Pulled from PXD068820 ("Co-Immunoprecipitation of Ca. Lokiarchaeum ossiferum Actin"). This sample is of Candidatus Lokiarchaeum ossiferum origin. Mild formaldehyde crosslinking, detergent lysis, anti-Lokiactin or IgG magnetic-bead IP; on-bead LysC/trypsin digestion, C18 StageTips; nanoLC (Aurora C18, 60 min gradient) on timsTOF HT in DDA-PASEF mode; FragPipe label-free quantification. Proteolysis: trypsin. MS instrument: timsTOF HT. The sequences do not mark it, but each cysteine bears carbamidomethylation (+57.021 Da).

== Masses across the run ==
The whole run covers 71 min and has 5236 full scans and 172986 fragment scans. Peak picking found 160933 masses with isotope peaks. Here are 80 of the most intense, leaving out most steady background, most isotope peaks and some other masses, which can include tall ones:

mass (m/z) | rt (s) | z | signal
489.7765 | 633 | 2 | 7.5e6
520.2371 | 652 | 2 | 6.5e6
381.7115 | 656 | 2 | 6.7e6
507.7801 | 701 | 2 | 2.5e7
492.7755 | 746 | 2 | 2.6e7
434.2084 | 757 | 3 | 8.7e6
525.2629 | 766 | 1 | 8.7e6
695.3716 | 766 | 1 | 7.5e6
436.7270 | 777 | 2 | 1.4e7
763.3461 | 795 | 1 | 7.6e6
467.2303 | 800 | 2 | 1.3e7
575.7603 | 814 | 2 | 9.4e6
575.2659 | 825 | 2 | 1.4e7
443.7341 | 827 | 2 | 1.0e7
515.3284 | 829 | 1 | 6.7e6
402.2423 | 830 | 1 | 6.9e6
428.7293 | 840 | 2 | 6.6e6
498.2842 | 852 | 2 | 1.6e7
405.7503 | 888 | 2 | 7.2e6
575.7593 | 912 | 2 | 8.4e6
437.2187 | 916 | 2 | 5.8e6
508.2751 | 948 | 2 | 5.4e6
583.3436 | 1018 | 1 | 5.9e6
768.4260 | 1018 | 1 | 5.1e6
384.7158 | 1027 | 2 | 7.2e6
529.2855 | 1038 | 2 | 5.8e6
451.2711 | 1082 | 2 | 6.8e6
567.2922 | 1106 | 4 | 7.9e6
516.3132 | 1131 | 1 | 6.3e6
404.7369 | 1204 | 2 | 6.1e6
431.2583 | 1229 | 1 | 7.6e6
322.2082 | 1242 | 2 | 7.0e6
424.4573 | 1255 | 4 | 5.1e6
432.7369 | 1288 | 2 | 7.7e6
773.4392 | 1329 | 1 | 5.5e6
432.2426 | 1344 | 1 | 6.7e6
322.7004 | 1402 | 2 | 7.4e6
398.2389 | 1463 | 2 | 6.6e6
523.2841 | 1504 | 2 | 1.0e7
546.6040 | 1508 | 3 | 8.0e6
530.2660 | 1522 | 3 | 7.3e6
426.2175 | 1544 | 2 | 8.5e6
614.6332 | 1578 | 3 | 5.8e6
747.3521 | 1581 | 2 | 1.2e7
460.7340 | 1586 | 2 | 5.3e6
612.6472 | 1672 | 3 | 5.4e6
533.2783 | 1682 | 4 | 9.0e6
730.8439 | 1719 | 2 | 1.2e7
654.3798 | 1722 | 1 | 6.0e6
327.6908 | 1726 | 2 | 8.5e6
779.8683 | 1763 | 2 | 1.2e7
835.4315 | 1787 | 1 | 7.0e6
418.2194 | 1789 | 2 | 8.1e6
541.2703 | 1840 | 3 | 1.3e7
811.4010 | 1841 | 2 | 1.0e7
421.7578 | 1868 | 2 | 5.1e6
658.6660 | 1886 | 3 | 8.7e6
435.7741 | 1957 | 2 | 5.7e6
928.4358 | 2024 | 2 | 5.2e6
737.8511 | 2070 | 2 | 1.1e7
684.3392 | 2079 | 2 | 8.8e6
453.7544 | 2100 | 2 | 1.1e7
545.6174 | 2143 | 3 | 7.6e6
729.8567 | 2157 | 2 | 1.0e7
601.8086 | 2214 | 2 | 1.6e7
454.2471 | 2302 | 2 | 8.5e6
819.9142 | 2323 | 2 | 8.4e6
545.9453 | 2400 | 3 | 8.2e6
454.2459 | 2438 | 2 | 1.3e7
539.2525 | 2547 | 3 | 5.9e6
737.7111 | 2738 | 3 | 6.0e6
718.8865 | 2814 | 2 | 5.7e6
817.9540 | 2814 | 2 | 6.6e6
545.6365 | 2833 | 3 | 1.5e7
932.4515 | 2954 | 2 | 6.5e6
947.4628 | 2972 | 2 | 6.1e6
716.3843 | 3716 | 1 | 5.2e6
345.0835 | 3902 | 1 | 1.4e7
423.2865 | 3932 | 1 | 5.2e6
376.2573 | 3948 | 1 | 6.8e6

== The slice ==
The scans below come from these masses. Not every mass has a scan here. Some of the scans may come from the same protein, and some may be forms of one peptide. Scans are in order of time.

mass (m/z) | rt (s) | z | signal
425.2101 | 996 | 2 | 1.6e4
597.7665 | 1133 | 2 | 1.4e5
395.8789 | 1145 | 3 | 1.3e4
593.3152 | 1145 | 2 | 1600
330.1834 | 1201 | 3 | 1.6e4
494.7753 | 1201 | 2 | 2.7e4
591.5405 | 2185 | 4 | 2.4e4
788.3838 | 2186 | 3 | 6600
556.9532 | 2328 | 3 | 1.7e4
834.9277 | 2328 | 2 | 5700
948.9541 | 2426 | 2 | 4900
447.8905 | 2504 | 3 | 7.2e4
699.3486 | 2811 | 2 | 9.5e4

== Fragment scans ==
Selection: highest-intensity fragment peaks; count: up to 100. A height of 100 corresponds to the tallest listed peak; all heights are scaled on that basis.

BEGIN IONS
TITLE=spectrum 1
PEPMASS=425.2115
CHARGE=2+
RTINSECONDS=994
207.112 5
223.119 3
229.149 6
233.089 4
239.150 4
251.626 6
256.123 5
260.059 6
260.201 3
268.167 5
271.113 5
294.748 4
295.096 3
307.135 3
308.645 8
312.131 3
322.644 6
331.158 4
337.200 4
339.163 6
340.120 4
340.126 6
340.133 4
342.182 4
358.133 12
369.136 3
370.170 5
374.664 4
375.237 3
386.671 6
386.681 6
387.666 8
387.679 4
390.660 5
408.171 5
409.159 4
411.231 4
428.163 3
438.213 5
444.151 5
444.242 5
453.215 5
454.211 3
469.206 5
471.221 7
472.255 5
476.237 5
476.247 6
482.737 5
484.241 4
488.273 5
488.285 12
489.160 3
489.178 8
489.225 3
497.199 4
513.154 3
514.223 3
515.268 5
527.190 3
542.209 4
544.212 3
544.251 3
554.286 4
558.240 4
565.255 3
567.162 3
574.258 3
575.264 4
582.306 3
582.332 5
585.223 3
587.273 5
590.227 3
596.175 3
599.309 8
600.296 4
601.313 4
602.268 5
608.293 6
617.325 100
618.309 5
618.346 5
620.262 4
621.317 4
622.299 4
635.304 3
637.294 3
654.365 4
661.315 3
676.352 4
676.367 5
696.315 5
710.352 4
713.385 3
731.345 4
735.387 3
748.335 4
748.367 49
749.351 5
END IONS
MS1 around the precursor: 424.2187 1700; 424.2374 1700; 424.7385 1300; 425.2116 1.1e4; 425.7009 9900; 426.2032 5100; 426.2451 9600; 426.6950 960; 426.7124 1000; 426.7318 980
Peptide call: TMENNLK, probability 0.80 / another sequence or form, probability 0.20
Source protein: Dihydromethanophenazine:CoB--CoM heterodisulfide reductase subunit D (NEF87_004857, A0ABY6HYH4), if the peptide is right
Fragment assignments: {"y5": 617.325, "y6": 748.367, "y4": 488.285, "y5-H2O": 599.309, "internal MENN": 489.178, "internal ENNL": 471.221, "y5-NH3": 600.296, "y6-NH3": 731.345, "b5": 590.227, "y2": 260.201}

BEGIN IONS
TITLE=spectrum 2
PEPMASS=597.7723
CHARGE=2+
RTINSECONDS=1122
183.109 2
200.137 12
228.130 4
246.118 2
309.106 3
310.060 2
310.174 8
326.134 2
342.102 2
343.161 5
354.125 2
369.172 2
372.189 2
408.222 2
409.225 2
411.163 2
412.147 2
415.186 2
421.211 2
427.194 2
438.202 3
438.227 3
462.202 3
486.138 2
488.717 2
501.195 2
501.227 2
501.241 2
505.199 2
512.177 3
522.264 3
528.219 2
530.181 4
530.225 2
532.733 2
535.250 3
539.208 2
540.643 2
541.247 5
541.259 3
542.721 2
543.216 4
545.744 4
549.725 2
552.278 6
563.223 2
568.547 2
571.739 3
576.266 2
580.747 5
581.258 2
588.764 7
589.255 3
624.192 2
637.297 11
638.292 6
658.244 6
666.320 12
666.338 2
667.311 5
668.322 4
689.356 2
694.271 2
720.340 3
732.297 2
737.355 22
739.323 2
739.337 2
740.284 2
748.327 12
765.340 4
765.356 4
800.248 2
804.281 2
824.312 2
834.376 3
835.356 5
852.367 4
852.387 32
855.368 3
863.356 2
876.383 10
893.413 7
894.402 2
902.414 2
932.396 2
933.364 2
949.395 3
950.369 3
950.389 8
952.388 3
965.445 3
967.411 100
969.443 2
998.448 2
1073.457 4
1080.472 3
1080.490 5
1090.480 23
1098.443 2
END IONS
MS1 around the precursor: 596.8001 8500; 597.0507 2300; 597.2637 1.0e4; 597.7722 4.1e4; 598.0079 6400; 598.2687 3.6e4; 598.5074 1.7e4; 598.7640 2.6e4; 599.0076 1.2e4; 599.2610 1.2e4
Peptide call: NLDDANNQYK, probability 0.99
Source protein: Dihydromethanophenazine:CoB--CoM heterodisulfide reductase subunit D (NEF87_004857, A0ABY6HYH4)
Fragment assignments: {"y8": 967.411, "y7": 852.387, "y6": 737.355, "a2": 200.137, "y5": 666.320, "y8-NH3": 950.389, "y2": 310.174, "parent-H2O²⁺": 588.764, "y4": 552.278, "y9": 1080.490, "b3": 343.161, "y7-NH3": 835.356, "b2": 228.130, "y8-H2O": 949.395, "y4-NH3": 535.250, "y3": 438.227, "parent-NH3²⁺": 589.255, "y7-H2O": 834.376, "y6-NH3": 720.340, "b7-NH3": 740.284, "y3-NH3": 421.211, "b3-NH3": 326.134}

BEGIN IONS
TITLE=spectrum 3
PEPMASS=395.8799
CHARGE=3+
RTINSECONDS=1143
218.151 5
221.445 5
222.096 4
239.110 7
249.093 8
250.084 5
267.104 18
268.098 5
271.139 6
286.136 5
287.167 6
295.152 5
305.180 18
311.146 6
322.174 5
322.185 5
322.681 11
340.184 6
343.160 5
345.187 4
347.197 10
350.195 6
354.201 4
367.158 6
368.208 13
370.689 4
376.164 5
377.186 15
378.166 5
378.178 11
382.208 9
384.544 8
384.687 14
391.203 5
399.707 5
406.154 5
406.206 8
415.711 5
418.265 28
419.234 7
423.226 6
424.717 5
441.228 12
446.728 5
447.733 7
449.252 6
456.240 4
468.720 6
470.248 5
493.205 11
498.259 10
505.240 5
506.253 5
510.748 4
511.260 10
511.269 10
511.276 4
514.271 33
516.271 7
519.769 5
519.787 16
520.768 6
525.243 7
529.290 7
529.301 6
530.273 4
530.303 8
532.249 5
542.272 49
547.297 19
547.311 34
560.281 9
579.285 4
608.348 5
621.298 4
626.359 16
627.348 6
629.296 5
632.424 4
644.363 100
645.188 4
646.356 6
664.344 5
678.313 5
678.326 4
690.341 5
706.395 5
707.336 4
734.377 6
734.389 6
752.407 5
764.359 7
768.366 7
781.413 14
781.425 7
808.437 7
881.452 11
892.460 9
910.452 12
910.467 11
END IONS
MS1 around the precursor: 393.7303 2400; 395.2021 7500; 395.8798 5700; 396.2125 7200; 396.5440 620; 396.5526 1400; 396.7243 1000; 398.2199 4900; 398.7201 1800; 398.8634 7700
Peptide call: FKEHPELTGK, probability 0.99
Source protein: Dihydromethanophenazine:CoB--CoM heterodisulfide reductase subunit D (NEF87_004857, A0ABY6HYH4)
Fragment assignments: {"y6": 644.363, "b4": 542.272, "y5": 547.311, "y4": 418.265, "y3": 305.180, "y9²⁺": 519.787, "y6-H2O": 626.359, "b6²⁺": 384.687, "b7²⁺": 441.228, "y6²⁺": 322.681, "b7": 881.452, "internal EHPE": 493.205, "y8": 910.467, "y9-NH3²⁺": 511.269, "internal PELTG": 498.259, "b9-H2O²⁺": 511.260, "y7-H2O²⁺": 382.208, "y8-H2O": 892.460, "b6": 768.366, "y7": 781.425, "b4-NH3": 525.243, "internal PEL": 340.184, "y3-H2O": 287.167, "y5-H2O": 529.301, "internal PEL-H2O": 322.174, "y8-H2O²⁺": 446.728, "y5-NH3": 530.273}

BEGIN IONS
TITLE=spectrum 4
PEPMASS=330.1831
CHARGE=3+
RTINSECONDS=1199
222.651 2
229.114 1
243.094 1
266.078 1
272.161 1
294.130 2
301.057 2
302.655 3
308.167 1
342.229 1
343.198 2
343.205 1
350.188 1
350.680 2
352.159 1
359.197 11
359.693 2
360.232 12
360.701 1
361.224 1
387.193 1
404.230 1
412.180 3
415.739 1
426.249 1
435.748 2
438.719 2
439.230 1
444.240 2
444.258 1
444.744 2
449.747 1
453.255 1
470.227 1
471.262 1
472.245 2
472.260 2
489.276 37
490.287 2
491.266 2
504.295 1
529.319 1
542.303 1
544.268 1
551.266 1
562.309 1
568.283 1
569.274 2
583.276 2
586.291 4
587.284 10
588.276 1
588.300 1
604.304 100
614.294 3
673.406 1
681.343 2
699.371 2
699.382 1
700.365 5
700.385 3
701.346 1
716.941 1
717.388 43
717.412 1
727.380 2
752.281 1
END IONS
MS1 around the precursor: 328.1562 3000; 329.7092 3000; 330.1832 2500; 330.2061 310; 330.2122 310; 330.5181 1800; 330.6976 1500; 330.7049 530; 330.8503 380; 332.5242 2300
Peptide call: TGLIDEGKR, probability 0.99
Source protein: Dihydromethanophenazine:CoB--CoM heterodisulfide reductase subunit D (NEF87_004857, A0ABY6HYH4)
Fragment assignments: {"y5": 604.304, "y6": 717.388, "y4": 489.276, "y3": 360.232, "y6²⁺": 359.197, "y6-NH3": 700.365, "y5-H2O": 586.291, "y5²⁺": 302.655, "y4-NH3": 472.245, "y6-NH3²⁺": 350.680, "y4-H2O": 471.262, "y3-NH3": 343.205, "y7²⁺": 415.739, "y6-H2O": 699.382, "b3": 272.161, "y6-H2O²⁺": 350.188}

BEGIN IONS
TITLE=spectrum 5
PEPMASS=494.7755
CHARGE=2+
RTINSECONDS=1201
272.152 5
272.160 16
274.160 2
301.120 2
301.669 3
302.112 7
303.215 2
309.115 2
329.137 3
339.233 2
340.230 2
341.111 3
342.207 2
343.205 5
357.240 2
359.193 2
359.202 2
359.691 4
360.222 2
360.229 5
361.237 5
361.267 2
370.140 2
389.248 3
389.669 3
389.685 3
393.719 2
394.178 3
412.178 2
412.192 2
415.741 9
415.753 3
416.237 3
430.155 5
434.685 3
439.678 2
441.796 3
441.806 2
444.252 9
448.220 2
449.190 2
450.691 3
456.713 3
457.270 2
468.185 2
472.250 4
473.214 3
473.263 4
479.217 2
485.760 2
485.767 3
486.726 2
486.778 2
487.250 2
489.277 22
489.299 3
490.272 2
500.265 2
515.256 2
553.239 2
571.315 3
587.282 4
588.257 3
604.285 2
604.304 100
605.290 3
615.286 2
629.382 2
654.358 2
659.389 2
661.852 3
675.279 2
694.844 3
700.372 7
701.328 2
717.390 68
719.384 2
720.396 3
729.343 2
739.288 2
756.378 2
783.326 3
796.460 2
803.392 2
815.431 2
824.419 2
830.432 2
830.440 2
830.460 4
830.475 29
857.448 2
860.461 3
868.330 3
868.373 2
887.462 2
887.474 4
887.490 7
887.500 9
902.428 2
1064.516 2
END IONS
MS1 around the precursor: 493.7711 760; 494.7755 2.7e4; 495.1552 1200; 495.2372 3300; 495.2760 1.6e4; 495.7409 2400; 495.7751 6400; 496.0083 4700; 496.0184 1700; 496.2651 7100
Same neutral mass as scan 4, in a different charge state and at about the same time. The peaks in common include scan 4's b3, y3, y4, y5, y6, y6²⁺ and y7²⁺.
Peptide call: TGLIDEGKR, probability 0.99
Source protein: Dihydromethanophenazine:CoB--CoM heterodisulfide reductase subunit D (NEF87_004857, A0ABY6HYH4)
Fragment assignments: {"y5": 604.304, "y6": 717.390, "y7": 830.475, "y4": 489.277, "b3": 272.160, "y7²⁺": 415.741, "y8²⁺": 444.252, "y8": 887.490, "y6-NH3": 700.372, "y3": 360.229, "y3-NH3": 343.205, "y5-NH3": 587.282, "y4-NH3": 472.250, "parent-H2O²⁺": 485.767, "y6²⁺": 359.202, "y2": 303.215, "b5": 500.265}

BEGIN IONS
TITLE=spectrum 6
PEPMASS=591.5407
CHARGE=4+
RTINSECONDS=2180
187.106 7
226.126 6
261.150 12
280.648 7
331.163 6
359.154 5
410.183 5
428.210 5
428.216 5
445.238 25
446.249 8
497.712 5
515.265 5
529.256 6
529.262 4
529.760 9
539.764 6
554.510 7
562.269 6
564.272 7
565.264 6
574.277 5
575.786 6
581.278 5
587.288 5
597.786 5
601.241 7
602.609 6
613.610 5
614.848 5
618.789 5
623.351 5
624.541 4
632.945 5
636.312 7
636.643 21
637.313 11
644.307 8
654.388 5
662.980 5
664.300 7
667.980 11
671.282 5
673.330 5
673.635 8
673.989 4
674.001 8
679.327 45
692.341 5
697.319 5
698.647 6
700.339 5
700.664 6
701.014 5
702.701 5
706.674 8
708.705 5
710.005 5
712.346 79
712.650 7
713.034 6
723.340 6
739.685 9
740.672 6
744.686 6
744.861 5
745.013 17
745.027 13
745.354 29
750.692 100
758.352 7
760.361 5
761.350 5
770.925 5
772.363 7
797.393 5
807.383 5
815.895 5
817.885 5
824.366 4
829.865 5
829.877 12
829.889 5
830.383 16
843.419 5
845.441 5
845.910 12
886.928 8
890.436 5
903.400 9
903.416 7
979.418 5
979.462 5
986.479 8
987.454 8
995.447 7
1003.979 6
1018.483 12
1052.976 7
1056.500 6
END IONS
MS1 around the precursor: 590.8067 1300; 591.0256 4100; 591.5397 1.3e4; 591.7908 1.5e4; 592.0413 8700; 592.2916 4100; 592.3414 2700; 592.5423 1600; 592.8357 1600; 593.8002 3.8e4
Peptide call: IDVEEALRENHAEQHFPSNK, probability 0.99
Source protein: Dihydromethanophenazine:CoB--CoM heterodisulfide reductase subunit D (NEF87_004857, A0ABY6HYH4)
Fragment assignments: {"y19³⁺": 750.692, "y18³⁺": 712.346, "y17³⁺": 679.327, "b13-NH3²⁺": 745.354, "y4": 445.238, "y17²⁺": 1018.483, "b19³⁺": 739.685, "y8": 986.479, "y16³⁺": 636.312, "y3-NH3": 331.163, "y9²⁺": 529.256, "y4-NH3": 428.216, "y13²⁺": 797.393, "y10²⁺": 597.786, "b13-H2O²⁺": 744.861, "parent-NH3⁴⁺": 587.288, "b14²⁺": 817.885}

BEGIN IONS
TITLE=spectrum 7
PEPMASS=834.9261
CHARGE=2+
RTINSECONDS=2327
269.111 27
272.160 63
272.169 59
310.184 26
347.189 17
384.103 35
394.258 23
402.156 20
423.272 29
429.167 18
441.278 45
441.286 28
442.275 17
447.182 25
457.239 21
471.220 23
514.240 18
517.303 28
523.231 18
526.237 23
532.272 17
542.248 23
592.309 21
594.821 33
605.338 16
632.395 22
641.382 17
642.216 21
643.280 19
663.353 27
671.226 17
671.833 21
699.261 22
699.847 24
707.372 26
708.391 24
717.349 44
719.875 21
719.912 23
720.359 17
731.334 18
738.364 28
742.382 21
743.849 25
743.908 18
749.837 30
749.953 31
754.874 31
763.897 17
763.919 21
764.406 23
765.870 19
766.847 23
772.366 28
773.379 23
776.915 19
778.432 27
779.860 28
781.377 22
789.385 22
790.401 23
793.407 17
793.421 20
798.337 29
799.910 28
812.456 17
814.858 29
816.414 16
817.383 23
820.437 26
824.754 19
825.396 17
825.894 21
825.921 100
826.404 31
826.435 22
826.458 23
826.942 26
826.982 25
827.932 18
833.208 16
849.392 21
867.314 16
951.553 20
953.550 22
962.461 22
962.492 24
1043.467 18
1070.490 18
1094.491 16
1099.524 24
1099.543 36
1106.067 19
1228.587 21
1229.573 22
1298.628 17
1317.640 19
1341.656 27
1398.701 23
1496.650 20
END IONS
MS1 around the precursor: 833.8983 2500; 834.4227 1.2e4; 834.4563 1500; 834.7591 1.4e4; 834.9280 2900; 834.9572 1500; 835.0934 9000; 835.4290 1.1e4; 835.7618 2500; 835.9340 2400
Peptide call: AAGKIEHEWFEVPR, probability 0.99
Source protein: Dihydromethanophenazine:CoB--CoM heterodisulfide reductase subunit D (NEF87_004857, A0ABY6HYH4)
Fragment assignments: {"parent-H2O²⁺": 825.921, "y2": 272.169, "y12-H2O²⁺": 754.874, "parent-NH3²⁺": 826.404, "b5-H2O": 423.272, "b5": 441.286, "y10": 1341.656, "b4-H2O": 310.184, "b7": 707.372, "y8": 1099.524, "y13-H2O²⁺": 790.401, "y7": 962.461, "y9": 1228.587, "y12²⁺": 763.897, "b11": 1298.628, "y6-NH3": 816.414}

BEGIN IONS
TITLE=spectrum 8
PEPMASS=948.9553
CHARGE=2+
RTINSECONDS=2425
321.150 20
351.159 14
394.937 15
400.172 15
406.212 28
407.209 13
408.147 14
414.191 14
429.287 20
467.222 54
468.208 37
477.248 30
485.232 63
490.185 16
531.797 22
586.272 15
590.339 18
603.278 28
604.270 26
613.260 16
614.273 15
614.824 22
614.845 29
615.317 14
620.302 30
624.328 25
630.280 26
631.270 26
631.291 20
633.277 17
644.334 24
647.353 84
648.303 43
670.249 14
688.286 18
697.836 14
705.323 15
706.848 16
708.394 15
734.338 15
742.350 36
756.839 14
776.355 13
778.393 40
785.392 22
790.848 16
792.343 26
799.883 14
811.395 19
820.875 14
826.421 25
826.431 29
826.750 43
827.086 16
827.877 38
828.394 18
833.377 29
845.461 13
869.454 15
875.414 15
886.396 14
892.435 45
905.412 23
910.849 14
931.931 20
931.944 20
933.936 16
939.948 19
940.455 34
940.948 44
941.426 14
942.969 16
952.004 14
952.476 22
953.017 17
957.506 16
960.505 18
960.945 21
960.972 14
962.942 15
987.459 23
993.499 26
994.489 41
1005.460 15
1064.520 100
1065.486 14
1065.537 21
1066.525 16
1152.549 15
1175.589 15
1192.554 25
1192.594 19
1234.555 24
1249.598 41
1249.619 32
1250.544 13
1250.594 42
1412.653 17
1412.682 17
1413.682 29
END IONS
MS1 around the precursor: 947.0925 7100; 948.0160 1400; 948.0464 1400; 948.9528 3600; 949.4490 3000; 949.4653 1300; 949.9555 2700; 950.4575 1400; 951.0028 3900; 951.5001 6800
Peptide call: EIGNAYGQATNMGLAMQK, probability 0.99
Source protein: VWFA domain-containing protein (NEF87_004186, A0ABY6HX00)
Fragment assignments: {"y10": 1064.520, "y6": 647.353, "b5": 485.232, "b5-H2O": 467.222, "y8": 892.435, "parent-NH3²⁺ isotope": 940.948, "b6": 648.303, "y12 isotope": 1250.594, "y12": 1249.598, "y7": 778.393, "y16²⁺": 827.877, "b5-NH3": 468.208, "y14²⁺": 742.350, "parent-NH3²⁺": 940.455, "y4": 477.248, "a6": 620.302, "b8": 833.377, "y3": 406.212, "y9": 993.499, "b6-H2O": 630.280, "b6-NH3": 631.270, "b10-H2O": 987.459, "parent-H2O²⁺": 939.948, "y11": 1192.594, "b7-NH3": 688.286, "y5": 590.339, "y13": 1412.653, "y15-NH3²⁺": 790.848, "y13²⁺": 706.848, "b10": 1005.460, "b7": 705.323, "y8-NH3": 875.414, "b4": 414.191, "b9-H2O": 886.396, "y13-H2O²⁺": 697.836, "b12": 1250.544}

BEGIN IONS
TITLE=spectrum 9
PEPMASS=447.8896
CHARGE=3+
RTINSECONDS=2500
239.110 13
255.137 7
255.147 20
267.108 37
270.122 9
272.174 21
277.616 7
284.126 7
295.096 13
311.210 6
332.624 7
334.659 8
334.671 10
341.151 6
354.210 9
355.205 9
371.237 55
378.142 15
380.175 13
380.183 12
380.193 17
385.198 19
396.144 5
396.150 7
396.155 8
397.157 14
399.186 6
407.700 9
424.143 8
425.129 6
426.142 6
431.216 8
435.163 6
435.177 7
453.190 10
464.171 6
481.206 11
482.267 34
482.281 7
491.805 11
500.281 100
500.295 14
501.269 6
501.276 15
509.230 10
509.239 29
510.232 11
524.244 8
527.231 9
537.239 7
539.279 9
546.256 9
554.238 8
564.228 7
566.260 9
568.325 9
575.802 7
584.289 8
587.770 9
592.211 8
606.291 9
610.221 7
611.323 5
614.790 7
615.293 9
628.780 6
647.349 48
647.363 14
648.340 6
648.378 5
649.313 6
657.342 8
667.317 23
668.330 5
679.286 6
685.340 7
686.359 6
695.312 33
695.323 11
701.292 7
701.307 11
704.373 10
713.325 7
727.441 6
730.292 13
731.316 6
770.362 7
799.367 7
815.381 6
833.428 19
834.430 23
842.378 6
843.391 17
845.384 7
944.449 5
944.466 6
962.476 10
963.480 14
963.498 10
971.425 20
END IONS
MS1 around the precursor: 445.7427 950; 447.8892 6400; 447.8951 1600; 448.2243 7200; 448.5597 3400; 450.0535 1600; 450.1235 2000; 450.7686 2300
Against scan 7, this peptide measures about 327.19 Da lighter. Recurring here: that scan's y2 and y7. Moved by the same mass: that scan's b11 to 971.425 (b7 here).
Peptide call: IEHEWFEVPR, probability 0.99
Source protein: Dihydromethanophenazine:CoB--CoM heterodisulfide reductase subunit D (NEF87_004857, A0ABY6HYH4)
Fragment assignments: {"y4": 500.281, "y3": 371.237, "y5": 647.349, "y4-H2O": 482.267, "b5": 695.312, "b4": 509.239, "a5": 667.317, "y2": 272.174, "y2-NH3": 255.147, "b7": 971.425, "y6": 833.428, "b3": 380.193, "internal EHE-H2O": 378.142, "internal HEW": 453.190, "y7": 962.476, "y3-NH3": 354.210, "y9²⁺ isotope": 615.293, "internal EHE": 396.150, "y9²⁺": 614.790, "internal HEW-H2O": 435.177, "y7-H2O": 944.466, "b6": 842.378}

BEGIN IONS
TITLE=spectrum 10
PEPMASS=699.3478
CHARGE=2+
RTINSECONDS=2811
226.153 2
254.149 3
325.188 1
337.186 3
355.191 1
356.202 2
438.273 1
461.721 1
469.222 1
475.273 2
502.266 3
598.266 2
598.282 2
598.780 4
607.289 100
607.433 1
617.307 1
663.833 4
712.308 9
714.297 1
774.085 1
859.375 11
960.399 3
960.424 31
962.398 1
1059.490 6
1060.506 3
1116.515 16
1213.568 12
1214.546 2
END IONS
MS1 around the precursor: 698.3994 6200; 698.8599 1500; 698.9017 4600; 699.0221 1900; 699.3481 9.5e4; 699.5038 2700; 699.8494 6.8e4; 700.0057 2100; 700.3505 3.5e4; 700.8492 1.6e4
Peptide call: ALPGVTFNEMYR, probability 0.99
Source protein: Dihydromethanophenazine:CoB--CoM heterodisulfide reductase subunit D (NEF87_004857, A0ABY6HYH4)
Fragment assignments: {"y10²⁺": 607.289, "y7": 960.424, "y9": 1116.515, "y10": 1213.568, "y6": 859.375, "y5": 712.308, "y8": 1059.490, "y10-NH3²⁺": 598.780, "y11²⁺": 663.833, "internal PGVTF": 502.266, "internal PGV": 254.149, "b10": 1060.506, "y10-H2O²⁺": 598.282, "y4": 598.266, "b5": 438.273, "y3": 469.222}

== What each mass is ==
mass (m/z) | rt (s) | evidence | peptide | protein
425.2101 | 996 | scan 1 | TMENNLK (uncertain) | Dihydromethanophenazine:CoB--CoM heterodisulfide reductase subunit D (A0ABY6HYH4), if the peptide is right
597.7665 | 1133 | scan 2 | NLDDANNQYK | Dihydromethanophenazine:CoB--CoM heterodisulfide reductase subunit D (A0ABY6HYH4)
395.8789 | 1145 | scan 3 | FKEHPELTGK | Dihydromethanophenazine:CoB--CoM heterodisulfide reductase subunit D (A0ABY6HYH4)
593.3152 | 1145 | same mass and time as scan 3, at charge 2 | FKEHPELTGK | Dihydromethanophenazine:CoB--CoM heterodisulfide reductase subunit D (A0ABY6HYH4)
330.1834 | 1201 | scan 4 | TGLIDEGKR | Dihydromethanophenazine:CoB--CoM heterodisulfide reductase subunit D (A0ABY6HYH4)
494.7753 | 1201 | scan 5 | TGLIDEGKR | Dihydromethanophenazine:CoB--CoM heterodisulfide reductase subunit D (A0ABY6HYH4)
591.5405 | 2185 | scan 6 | IDVEEALRENHAEQHFPSNK | Dihydromethanophenazine:CoB--CoM heterodisulfide reductase subunit D (A0ABY6HYH4)
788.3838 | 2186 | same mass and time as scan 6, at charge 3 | IDVEEALRENHAEQHFPSNK | Dihydromethanophenazine:CoB--CoM heterodisulfide reductase subunit D (A0ABY6HYH4)
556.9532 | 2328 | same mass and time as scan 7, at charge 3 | AAGKIEHEWFEVPR | Dihydromethanophenazine:CoB--CoM heterodisulfide reductase subunit D (A0ABY6HYH4)
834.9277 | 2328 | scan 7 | AAGKIEHEWFEVPR | Dihydromethanophenazine:CoB--CoM heterodisulfide reductase subunit D (A0ABY6HYH4)
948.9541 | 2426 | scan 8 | EIGNAYGQATNMGLAMQK | VWFA domain-containing protein (A0ABY6HX00)
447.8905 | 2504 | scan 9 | IEHEWFEVPR | Dihydromethanophenazine:CoB--CoM heterodisulfide reductase subunit D (A0ABY6HYH4)
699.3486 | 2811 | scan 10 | ALPGVTFNEMYR | Dihydromethanophenazine:CoB--CoM heterodisulfide reductase subunit D (A0ABY6HYH4)

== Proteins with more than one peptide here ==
- Scans 2, 3, 4, 5, 6, 7, 9 and 10: 7 peptides of Dihydromethanophenazine:CoB--CoM heterodisulfide reductase subunit D (NEF87_004857, A0ABY6HYH4). These scans cover residues 222-230, 290-299, 334-347, 352-363, 414-423 and 447-466 of its 469 residues. Scan 1 may belong here too.